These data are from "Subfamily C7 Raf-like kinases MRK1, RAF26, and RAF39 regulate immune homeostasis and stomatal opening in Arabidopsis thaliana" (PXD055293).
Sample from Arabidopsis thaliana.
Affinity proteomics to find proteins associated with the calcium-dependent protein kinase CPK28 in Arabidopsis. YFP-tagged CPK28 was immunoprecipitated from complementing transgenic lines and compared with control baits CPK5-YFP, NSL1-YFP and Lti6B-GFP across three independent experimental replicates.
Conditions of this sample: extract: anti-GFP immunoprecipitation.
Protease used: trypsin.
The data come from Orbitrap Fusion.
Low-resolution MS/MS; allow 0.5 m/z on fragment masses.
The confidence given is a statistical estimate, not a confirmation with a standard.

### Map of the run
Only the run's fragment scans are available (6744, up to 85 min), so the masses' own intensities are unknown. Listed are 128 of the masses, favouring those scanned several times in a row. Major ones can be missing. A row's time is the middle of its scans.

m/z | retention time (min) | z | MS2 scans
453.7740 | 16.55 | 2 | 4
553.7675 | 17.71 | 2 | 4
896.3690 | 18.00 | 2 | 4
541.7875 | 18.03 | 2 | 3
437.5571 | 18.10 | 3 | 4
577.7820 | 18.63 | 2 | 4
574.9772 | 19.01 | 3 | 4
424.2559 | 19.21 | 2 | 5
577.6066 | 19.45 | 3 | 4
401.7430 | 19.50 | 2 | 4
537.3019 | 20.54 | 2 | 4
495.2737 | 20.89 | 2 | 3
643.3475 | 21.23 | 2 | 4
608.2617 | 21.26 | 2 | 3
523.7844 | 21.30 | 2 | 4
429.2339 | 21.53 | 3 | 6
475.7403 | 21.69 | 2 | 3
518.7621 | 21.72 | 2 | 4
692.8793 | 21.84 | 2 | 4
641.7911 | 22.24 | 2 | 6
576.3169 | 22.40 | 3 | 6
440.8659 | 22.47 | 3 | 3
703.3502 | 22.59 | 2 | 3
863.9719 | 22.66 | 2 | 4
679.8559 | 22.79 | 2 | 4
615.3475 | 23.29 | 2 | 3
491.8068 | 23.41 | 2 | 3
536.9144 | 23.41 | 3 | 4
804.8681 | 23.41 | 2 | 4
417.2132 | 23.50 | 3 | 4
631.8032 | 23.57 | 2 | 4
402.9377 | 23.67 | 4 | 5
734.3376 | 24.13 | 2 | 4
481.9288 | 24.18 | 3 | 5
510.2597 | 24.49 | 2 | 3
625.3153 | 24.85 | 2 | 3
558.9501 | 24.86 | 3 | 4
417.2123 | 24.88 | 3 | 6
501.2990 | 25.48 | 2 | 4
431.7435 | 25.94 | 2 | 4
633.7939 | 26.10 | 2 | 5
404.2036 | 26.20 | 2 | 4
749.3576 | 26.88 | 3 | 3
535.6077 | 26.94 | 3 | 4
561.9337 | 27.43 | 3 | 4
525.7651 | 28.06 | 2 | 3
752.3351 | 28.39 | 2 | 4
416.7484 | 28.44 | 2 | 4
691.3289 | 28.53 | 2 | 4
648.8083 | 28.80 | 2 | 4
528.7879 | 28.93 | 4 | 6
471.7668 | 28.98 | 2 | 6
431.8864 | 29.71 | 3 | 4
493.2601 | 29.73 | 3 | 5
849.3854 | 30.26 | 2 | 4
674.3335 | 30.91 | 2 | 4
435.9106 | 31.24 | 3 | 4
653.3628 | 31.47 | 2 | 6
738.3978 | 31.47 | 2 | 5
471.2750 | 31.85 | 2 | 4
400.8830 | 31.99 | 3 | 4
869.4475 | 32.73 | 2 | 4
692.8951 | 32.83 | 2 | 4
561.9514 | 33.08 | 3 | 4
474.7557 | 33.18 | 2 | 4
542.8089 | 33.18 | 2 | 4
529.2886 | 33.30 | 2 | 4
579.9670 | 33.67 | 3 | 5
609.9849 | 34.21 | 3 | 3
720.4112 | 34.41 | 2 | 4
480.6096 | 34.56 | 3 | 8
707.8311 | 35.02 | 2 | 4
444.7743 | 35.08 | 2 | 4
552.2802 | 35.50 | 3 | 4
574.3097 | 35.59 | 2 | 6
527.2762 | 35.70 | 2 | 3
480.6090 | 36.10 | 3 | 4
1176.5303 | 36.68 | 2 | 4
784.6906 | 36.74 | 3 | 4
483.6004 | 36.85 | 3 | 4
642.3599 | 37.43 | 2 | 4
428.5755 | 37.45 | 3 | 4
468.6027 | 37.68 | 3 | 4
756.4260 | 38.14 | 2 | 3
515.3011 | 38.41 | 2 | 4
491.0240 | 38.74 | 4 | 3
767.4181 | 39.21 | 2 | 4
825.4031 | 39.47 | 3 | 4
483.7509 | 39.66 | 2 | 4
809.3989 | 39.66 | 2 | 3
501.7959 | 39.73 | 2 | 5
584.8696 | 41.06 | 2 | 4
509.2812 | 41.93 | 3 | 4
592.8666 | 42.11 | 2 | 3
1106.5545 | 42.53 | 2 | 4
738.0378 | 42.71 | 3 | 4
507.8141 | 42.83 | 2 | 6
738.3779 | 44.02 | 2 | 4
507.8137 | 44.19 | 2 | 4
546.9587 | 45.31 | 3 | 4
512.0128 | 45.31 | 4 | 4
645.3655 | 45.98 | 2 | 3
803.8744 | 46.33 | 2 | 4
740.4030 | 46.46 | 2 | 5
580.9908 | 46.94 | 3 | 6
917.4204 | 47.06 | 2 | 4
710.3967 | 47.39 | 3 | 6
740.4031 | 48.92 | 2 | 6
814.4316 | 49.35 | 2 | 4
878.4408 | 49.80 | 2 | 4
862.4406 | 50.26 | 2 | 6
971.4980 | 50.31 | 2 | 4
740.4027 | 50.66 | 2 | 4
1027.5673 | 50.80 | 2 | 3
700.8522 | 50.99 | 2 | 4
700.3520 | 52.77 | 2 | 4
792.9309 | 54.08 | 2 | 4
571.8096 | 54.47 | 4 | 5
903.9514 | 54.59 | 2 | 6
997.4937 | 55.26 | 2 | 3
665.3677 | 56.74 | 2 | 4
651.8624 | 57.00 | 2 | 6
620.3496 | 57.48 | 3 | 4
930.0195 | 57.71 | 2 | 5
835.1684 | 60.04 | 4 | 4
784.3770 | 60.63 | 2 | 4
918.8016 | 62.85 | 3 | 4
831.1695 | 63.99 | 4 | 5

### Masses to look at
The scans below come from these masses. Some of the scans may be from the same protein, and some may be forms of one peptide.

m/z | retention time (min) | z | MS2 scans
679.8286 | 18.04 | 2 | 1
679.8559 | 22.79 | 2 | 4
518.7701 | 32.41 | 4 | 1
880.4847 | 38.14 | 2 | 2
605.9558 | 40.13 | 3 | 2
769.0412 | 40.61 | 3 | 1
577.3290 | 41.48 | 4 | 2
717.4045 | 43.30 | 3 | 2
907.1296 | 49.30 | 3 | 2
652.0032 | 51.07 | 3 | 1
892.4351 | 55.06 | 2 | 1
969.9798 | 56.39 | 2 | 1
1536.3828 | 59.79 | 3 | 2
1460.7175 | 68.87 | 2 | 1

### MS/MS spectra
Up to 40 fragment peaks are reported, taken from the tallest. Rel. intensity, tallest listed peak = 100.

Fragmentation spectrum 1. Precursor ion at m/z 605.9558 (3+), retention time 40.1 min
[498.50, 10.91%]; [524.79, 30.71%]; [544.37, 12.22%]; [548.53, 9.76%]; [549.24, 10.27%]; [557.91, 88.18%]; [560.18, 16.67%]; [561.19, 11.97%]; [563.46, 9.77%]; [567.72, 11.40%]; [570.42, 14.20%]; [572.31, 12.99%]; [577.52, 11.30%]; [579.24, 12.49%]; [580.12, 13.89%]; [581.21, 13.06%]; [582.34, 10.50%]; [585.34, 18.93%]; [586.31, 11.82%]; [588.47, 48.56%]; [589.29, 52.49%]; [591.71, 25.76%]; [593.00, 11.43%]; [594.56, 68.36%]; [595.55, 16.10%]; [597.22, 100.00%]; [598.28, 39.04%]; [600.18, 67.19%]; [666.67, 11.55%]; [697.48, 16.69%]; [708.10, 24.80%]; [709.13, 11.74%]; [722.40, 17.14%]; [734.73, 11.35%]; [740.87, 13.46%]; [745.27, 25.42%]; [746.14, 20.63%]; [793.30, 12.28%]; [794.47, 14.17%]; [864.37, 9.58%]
Interpreted peaks:
ion	m/z
y5	697.48
b9++	524.79
parent-H2O+++	600.18
Sequence: VLM[Oxidation]DEM[Oxidation]AIIATEEYR
Estimated confidence: tentative

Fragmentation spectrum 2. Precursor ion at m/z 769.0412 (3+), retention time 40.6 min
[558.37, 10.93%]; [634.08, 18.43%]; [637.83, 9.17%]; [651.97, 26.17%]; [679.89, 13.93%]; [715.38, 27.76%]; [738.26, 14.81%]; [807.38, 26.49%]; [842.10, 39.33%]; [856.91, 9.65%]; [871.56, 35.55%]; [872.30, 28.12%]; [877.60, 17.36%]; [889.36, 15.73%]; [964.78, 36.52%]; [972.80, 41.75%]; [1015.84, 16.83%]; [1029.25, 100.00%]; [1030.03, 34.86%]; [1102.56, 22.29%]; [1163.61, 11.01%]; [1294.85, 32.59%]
Interpreted peaks: nothing assigned
Sequence: no confident match

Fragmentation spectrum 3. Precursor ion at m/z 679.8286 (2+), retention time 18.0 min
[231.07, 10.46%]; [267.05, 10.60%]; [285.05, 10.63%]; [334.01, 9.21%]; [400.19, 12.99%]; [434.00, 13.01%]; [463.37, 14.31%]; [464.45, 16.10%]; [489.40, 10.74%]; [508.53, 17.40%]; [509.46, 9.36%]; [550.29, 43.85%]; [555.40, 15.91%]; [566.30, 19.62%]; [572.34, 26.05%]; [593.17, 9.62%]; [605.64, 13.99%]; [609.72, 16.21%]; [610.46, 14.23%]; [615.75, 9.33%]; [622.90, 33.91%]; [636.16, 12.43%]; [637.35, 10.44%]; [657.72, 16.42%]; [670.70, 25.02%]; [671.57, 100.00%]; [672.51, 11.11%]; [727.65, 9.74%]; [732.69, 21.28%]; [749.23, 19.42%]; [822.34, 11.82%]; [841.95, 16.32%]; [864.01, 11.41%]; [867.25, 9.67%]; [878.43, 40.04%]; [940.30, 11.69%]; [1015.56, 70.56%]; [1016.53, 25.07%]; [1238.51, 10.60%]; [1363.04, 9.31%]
Interpreted peaks:
ion	m/z
y5	636.16
y6 +I	749.23
y7 +E	878.43
y8 +H	1015.56
y8++	508.53
y9++ +K	572.34
y10++ +T	622.90
b5	610.46
b4-H2O	463.37
b4-NH3	464.45
b5-NH3 or b10++	593.17
parent-H2O++	670.70
y8 M+1	1016.53
Sequence: NTKHEISEMNR
Estimated confidence: firm

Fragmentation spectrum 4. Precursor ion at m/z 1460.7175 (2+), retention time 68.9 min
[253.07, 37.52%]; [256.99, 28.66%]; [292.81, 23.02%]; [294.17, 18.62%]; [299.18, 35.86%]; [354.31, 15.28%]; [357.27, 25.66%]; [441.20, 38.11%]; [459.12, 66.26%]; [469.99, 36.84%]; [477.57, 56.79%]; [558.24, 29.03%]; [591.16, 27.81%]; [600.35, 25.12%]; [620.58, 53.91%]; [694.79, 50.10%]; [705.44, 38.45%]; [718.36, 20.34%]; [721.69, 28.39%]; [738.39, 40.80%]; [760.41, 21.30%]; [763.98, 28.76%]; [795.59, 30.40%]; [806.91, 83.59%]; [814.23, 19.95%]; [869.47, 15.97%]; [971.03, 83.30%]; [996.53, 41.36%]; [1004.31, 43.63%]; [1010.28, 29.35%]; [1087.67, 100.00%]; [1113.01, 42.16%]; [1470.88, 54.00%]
Interpreted peaks: nothing assigned
Sequence: no confident match

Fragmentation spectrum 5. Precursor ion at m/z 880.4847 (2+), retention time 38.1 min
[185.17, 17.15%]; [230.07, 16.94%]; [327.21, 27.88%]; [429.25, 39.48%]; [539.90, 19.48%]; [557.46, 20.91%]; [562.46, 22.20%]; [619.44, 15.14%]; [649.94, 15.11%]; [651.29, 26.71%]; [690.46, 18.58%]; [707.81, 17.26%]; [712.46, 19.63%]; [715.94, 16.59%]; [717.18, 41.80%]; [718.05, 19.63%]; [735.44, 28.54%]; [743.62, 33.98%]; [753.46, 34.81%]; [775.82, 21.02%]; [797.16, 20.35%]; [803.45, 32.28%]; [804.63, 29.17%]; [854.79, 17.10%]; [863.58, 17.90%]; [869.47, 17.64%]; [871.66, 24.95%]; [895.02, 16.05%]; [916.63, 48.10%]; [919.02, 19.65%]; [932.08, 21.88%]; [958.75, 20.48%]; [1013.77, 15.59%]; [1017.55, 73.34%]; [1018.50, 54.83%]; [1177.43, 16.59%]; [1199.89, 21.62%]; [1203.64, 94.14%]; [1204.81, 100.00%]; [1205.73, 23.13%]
Interpreted peaks:
ion	m/z
y5	562.46
y6 +Q	690.46
y7 +L	803.45
y8 +L	916.63
y9 +T	1017.55
y10 +W	1203.64
y12++ +TK	717.18
b4	429.25
b5 +K	557.46
b6 +W	743.62
a2	185.17
parent-H2O++	871.66
y9 M+1	1018.50
Sequence: VLDTKWTLLQEQGTK
Estimated confidence: firm

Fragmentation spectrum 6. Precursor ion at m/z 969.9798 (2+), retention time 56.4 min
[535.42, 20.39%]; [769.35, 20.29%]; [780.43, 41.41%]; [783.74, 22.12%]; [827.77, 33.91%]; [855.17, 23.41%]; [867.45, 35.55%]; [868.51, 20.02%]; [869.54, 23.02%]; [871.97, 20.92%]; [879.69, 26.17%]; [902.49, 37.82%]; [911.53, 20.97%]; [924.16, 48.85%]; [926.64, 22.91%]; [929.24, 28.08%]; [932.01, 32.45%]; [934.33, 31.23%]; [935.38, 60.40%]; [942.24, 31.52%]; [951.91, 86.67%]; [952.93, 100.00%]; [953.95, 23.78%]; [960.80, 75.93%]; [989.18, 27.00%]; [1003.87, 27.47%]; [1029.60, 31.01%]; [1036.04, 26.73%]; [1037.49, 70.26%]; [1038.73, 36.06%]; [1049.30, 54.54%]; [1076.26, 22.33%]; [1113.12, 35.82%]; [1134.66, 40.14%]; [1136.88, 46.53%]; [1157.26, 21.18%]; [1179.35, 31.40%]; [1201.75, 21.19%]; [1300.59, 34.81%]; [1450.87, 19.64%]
Interpreted peaks:
ion	m/z
y8	780.43
y9 +S	867.45
y11 +GL	1037.49
b7	902.49
b13	1450.87
parent-H2O++	960.80
y9 M+1	868.51
Sequence: IDTFYYVGLSGFSVGGEK
Estimated confidence: good

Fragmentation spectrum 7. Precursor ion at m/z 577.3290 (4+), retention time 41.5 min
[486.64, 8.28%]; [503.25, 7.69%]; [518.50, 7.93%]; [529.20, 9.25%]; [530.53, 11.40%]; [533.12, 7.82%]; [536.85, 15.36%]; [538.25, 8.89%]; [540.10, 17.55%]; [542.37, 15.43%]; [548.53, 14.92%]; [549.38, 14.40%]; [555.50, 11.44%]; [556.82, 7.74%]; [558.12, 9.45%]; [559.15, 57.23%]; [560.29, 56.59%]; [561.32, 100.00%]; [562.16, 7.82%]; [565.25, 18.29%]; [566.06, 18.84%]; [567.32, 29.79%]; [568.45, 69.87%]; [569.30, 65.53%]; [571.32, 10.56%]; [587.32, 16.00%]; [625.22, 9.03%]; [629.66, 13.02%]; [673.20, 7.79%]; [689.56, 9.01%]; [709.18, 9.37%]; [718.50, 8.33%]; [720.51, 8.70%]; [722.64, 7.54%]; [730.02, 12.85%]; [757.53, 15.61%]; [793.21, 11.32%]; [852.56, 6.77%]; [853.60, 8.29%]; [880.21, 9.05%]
Interpreted peaks:
ion	m/z
b10++	559.15
b12++ +DI	673.20
b16++	880.21
y6 or b13-H2O++	720.51
Sequence: RLLLQVAGHKDILEGDPYLR
Estimated confidence: tentative

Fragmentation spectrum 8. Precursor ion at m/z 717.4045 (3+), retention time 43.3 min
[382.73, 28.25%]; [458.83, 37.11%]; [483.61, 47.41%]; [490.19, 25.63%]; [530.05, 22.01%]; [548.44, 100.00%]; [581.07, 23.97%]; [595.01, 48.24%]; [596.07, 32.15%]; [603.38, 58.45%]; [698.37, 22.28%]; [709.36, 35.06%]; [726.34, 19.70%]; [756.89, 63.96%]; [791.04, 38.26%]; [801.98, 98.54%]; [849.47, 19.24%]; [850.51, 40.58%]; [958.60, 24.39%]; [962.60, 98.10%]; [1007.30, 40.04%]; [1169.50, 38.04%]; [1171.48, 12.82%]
Interpreted peaks:
ion	m/z
y4	548.44
y7 +EGD	849.47
y8 +L	962.60
y13++	756.89
b11++	595.01
b15++	801.98
b16++ +P	850.51
Sequence: LLLQVAGHKDILEGDPYLR
Estimated confidence: good

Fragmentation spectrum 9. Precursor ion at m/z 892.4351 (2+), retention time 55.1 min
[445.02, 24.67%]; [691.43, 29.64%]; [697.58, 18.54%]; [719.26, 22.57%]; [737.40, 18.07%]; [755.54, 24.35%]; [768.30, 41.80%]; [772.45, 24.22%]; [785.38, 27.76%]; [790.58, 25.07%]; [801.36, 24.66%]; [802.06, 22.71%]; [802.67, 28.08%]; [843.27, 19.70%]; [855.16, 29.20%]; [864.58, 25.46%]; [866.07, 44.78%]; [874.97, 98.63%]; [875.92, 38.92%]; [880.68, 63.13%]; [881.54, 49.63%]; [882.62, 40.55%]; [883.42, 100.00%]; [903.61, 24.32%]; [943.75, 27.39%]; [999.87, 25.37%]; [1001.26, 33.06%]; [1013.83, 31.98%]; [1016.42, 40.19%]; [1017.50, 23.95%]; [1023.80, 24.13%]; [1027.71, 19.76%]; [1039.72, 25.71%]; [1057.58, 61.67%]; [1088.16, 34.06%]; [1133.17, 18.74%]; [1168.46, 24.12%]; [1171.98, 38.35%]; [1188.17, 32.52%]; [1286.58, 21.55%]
Interpreted peaks:
ion	m/z
y6	768.30
b6	719.26
b8 +AI	903.61
b9 +I	1016.42
parent-H2O++	883.42
b9 M+1	1017.50
Sequence: VLMDEMAIIATEEYR
Estimated confidence: firm

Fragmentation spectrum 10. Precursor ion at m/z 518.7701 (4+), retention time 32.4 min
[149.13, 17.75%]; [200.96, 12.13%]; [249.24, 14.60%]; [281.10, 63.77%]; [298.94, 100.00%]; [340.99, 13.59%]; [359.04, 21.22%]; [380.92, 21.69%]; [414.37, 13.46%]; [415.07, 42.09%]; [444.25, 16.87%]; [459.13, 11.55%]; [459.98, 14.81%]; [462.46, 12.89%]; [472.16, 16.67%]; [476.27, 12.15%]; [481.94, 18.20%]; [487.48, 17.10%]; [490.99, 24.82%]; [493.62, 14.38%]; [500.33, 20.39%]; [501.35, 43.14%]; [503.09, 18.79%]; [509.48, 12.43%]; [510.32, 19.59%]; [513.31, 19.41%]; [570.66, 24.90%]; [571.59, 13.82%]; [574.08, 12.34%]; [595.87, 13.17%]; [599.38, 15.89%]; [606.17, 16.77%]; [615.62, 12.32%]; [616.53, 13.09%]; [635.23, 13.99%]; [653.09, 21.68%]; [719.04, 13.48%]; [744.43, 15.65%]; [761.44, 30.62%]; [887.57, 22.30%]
Interpreted peaks:
ion	m/z
y3 +SPR	359.04
y7	887.57
y7++	444.25
y10++ +PGV	570.66
y11++ +G	599.38
b4	414.37
b8-H2O	744.43
Sequence: EGVKYGAGIGPGVYDIHSPR
Estimated confidence: fair

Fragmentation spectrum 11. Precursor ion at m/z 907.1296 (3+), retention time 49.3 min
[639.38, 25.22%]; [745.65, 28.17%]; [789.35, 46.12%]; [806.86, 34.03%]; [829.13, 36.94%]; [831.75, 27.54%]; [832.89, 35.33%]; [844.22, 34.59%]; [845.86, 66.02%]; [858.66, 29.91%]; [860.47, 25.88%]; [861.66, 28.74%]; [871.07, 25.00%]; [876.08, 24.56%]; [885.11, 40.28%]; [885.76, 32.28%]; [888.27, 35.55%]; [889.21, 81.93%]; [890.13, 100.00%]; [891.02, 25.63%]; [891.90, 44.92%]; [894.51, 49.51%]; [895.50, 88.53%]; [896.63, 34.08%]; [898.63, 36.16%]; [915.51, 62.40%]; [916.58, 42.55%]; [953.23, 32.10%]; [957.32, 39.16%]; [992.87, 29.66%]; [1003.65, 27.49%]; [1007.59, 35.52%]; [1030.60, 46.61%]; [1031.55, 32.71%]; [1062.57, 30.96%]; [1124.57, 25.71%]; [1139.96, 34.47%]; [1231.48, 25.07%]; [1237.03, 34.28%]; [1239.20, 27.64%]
Interpreted peaks:
ion	m/z
y9	915.51
y10 +D	1030.60
y21++	1124.57
b7	844.22
b8 +L	957.32
b13++	745.65
b14++ +S	789.35
b15++ +L	845.86
b23++	1237.03
y9 M+1	916.58
y10 M+1	1031.55
Sequence: NTEKLEELGNM[Oxidation]LTSLDPGDSIVVTK
Estimated confidence: good

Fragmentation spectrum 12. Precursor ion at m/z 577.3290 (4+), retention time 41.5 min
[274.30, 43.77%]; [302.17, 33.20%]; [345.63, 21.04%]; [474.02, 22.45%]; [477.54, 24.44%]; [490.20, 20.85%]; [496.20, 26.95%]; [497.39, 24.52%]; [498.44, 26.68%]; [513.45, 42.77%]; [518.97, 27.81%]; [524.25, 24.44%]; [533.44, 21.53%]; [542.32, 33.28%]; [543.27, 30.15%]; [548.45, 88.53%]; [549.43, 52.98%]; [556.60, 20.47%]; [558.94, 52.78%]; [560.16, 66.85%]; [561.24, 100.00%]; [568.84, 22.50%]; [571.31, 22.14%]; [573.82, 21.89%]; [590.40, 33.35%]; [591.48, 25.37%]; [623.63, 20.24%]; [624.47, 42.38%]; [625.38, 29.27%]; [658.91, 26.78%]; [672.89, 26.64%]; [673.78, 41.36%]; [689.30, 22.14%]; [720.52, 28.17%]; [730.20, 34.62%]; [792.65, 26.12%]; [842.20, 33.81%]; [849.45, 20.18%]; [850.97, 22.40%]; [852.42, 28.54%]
Relative to scan 8, the neutral mass is about 156.10 Da heavier. The peaks in common include that scan's y4 and y7. Shifted by that mass, divided by the ion's charge: scan 8's b11++ to 672.89 (b12++ here).
Interpreted peaks:
ion	m/z
y4	548.45
y6 +GD	720.52
y7 +E	849.45
y14++	792.65
y15++ +V	842.20
b5	624.47
b10++	558.94
b12++ +DI	672.89
Sequence: RLLLQVAGHKDILEGDPYLR
Estimated confidence: good

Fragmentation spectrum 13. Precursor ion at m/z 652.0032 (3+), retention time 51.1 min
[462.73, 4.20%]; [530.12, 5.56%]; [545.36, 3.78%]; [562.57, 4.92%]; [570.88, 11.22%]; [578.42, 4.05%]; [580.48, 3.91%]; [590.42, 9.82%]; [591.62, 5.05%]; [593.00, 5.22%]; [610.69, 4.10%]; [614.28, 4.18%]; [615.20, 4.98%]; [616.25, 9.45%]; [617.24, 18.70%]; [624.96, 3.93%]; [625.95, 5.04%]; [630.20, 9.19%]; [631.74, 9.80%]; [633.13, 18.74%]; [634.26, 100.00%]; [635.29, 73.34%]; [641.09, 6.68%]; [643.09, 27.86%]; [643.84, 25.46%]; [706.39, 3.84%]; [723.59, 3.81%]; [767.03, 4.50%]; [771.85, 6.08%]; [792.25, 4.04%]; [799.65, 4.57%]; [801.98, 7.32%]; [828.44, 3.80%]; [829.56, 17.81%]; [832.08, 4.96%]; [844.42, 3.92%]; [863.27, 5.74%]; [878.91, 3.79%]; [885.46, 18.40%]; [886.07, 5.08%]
Interpreted peaks: nothing assigned
Sequence: no peptide assigned

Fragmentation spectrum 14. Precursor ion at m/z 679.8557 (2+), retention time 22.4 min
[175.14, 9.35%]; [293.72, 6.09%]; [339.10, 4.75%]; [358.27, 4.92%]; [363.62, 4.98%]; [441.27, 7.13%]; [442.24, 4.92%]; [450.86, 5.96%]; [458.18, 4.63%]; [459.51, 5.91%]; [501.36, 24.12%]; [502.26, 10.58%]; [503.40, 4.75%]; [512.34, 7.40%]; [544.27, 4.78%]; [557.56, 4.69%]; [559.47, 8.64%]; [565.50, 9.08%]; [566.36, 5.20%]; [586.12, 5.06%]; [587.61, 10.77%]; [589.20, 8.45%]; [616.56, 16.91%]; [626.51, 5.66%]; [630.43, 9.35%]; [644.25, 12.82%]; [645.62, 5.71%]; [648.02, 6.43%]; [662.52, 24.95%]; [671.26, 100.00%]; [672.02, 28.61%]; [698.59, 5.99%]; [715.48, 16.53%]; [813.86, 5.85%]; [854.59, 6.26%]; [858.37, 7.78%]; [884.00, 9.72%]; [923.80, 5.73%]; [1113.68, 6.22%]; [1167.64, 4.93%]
Interpreted peaks:
ion	m/z
y1 +R	175.14
y4 +TPQ	501.36
y6 +DV	715.48
y9 +ELR	1113.68
y9++	557.56
y10++ +G	586.12
b6	644.25
b8 +DV	858.37
y7-NH3	854.59
b6-H2O	626.51
b11-NH3	1167.64
parent-H2O++	671.26
y4 M+1	502.26
Sequence: TSGELRDVTPQR
Estimated confidence: tentative

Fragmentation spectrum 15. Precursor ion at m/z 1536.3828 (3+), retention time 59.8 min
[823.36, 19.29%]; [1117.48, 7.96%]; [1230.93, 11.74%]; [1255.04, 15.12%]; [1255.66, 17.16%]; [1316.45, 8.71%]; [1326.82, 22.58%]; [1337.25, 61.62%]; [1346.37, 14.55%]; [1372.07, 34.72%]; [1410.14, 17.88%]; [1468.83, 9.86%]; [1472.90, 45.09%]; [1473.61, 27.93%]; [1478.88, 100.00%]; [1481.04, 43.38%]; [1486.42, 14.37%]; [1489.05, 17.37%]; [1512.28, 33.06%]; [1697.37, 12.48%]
Interpreted peaks: nothing assigned
Sequence: none found

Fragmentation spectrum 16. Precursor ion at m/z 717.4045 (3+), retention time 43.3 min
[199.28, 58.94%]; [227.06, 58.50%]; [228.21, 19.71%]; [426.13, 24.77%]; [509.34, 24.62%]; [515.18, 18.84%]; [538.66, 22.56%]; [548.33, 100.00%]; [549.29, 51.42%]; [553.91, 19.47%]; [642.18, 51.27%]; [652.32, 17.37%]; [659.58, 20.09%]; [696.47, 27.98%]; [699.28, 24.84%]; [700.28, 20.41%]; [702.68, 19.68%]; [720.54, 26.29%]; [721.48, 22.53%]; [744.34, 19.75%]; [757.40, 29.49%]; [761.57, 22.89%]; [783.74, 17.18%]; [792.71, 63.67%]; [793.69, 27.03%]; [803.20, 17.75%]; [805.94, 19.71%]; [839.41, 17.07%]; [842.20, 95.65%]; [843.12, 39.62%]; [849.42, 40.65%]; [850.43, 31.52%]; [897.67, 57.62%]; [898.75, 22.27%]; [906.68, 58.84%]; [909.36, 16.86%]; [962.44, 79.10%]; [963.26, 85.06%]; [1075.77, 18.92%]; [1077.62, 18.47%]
Same precursor as scan 8 and at about the same time. Shared peaks include that scan's y4, y7 and y8.
Interpreted peaks:
ion	m/z
y4	548.33
y6 +GD	720.54
y7 +E	849.42
y8 +L	962.44
y14++	792.71
y15++ +V	842.20
y17+++ +LQ	642.18
b2 +LL	227.06
b14++	744.34
a2	199.28
b10++ or y9++	538.66
b18+++ or y11++	659.58
b10 or y9	1075.77
Sequence: LLLQVAGHKDILEGDPYLR
Estimated confidence: firm

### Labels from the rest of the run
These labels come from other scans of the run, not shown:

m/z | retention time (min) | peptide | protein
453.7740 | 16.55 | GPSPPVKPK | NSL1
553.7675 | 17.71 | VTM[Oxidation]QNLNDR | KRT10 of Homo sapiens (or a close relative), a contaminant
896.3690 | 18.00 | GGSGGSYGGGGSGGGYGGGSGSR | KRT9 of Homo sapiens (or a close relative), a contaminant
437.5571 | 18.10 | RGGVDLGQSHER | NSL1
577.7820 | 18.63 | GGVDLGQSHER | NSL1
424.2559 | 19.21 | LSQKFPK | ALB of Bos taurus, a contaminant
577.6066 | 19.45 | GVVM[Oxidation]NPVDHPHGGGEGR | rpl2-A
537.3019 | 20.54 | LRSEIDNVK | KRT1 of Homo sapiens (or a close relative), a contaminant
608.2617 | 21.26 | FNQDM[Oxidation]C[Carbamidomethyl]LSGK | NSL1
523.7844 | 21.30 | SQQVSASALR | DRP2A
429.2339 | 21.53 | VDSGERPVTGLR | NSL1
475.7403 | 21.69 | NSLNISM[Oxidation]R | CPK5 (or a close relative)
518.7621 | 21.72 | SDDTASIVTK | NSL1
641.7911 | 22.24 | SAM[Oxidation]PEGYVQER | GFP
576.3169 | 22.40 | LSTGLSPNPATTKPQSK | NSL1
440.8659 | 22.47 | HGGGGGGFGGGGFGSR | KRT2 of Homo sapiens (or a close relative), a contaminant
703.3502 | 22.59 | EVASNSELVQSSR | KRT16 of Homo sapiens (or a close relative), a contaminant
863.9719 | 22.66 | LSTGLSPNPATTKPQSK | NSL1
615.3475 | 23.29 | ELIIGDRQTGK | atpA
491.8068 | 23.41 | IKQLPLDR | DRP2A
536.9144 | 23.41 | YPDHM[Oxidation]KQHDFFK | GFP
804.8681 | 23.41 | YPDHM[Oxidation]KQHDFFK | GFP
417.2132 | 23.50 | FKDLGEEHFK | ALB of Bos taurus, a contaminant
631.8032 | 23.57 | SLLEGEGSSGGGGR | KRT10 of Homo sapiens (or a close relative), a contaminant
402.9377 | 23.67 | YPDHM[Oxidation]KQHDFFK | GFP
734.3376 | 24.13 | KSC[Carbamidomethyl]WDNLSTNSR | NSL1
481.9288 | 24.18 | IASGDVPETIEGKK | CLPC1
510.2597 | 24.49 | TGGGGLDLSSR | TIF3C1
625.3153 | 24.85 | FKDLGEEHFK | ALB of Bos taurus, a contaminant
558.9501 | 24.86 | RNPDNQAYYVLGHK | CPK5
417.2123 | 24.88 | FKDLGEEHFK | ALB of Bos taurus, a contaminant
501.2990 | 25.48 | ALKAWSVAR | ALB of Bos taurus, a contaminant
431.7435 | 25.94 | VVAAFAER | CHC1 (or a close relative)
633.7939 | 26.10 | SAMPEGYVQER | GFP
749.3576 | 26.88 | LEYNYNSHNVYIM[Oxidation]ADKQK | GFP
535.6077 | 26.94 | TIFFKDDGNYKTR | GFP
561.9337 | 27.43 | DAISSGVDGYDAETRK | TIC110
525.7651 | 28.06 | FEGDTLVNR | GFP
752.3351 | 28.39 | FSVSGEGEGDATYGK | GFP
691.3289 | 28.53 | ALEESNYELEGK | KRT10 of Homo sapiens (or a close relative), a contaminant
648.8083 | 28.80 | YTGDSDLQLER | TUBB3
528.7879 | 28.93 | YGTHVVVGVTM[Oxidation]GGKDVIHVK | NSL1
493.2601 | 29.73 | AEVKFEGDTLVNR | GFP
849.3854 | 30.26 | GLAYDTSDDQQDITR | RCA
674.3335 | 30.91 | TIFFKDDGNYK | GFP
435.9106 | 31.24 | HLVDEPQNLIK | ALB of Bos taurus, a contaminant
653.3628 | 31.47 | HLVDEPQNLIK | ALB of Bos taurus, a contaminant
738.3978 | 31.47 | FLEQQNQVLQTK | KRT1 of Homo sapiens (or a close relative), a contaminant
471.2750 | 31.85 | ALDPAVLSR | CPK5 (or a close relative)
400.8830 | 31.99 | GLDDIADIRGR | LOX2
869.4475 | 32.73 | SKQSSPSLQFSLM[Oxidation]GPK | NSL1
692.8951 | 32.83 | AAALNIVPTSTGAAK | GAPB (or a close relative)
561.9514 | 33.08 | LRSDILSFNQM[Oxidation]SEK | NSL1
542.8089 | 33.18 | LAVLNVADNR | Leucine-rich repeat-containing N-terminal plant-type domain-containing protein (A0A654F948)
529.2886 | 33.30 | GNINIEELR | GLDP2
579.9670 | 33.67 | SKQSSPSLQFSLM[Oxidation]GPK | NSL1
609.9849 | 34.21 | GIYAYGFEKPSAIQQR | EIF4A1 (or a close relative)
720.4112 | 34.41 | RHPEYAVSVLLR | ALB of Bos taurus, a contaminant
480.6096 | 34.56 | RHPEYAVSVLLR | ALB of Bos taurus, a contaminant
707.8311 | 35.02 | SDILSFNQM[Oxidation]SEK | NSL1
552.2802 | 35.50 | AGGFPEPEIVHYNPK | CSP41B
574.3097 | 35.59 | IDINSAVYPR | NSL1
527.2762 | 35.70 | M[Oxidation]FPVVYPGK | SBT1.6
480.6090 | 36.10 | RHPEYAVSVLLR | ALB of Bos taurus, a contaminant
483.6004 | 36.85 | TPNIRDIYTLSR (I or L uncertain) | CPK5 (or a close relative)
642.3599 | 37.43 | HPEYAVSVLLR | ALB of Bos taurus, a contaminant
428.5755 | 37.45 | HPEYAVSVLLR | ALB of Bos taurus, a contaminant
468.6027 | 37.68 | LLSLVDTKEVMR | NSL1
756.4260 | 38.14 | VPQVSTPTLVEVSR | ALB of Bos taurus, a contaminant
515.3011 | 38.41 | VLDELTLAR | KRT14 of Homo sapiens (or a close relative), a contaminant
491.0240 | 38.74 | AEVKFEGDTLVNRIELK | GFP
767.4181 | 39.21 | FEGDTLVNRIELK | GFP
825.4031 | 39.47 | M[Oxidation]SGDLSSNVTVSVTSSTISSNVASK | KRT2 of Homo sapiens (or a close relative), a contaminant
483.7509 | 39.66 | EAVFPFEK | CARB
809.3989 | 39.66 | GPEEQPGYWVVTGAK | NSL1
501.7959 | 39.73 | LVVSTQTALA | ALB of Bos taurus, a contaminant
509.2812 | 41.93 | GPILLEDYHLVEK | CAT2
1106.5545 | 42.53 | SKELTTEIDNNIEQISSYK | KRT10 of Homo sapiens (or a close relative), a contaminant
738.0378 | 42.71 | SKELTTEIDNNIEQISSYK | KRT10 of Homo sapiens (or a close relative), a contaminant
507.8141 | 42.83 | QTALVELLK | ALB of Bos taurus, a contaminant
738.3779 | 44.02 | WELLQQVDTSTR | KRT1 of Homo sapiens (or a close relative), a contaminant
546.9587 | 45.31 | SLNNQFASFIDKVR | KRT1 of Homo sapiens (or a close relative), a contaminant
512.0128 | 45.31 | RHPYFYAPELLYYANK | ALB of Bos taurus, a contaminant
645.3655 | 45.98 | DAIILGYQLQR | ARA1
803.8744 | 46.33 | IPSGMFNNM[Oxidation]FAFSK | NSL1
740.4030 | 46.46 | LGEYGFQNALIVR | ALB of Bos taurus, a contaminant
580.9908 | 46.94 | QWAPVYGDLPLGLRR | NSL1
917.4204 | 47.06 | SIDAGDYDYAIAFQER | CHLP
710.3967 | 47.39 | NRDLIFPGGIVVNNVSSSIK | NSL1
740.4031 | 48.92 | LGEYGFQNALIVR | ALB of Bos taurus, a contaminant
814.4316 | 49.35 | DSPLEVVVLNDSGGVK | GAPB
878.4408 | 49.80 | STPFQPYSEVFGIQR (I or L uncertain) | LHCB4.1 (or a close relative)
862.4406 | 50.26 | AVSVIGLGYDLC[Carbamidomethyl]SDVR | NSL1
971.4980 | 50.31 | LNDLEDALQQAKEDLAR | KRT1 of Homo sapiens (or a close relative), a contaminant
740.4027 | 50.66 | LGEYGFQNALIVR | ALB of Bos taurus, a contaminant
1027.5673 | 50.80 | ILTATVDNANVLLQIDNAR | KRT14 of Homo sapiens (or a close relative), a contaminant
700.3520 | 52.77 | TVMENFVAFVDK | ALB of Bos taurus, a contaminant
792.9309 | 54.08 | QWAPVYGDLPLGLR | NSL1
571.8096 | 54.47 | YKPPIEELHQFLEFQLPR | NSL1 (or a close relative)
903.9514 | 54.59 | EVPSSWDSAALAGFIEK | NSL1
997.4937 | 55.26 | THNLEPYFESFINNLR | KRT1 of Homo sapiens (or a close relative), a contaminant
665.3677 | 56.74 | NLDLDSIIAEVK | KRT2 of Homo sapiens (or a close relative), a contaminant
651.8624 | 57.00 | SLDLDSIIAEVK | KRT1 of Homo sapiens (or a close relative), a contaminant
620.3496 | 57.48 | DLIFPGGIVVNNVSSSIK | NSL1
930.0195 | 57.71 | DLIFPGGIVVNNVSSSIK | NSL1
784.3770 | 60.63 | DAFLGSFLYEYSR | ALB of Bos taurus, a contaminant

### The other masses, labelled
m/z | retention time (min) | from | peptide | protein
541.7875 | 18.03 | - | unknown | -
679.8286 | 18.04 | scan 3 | NTKHEISEMNR | KRT5 of Homo sapiens (or a close relative), a contaminant
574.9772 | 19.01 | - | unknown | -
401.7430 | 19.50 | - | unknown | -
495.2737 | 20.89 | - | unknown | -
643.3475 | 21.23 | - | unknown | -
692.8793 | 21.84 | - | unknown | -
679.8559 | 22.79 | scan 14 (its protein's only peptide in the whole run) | TSGELRDVTPQR (uncertain) | At5g62627, if the peptide is right (rests on one peptide)
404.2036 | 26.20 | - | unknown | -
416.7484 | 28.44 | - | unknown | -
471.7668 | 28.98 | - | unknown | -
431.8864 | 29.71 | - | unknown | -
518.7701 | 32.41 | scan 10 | EGVKYGAGIGPGVYDIHSPR (uncertain) | MS1 (or a close relative), if the peptide is right
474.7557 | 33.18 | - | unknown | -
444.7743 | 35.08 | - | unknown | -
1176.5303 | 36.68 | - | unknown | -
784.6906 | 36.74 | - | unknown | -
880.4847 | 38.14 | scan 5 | VLDTKWTLLQEQGTK | KRT5 of Homo sapiens (or a close relative), a contaminant
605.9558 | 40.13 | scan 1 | VLM[Oxidation]DEM[Oxidation]AIIATEEYR (uncertain) | PPC2, if the peptide is right
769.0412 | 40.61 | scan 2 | unknown | -
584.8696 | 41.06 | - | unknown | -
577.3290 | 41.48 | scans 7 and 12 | RLLLQVAGHKDILEGDPYLR | PPC2
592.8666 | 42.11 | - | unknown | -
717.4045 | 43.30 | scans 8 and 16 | LLLQVAGHKDILEGDPYLR | PPC2
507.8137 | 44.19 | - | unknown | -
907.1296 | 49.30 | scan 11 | NTEKLEELGNM[Oxidation]LTSLDPGDSIVVTK | PPC2
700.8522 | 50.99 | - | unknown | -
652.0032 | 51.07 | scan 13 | unknown | -
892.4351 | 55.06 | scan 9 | VLMDEMAIIATEEYR | PPC2
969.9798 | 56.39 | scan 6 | IDTFYYVGLSGFSVGGEK | ASPG1
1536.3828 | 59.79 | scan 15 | unknown | -
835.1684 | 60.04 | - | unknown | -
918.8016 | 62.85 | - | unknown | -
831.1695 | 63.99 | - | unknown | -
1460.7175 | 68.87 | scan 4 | unknown | -

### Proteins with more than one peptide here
- Scans 3 and 5: 2 peptides of Keratin, type II cytoskeletal 5 (KRT5, P13647, Homo sapiens), a common contaminant. These scans cover residues 195-209 and 381-391 of its 590 residues.
- Scans 8, 9, 11, 12 and 16: 4 peptides of Phosphoenolpyruvate carboxylase 2 (PPC2, Q5GM68). These scans cover residues 72-96, 708-722 and 862-881 of its 963 residues. Scans 1 and 7 may belong here too.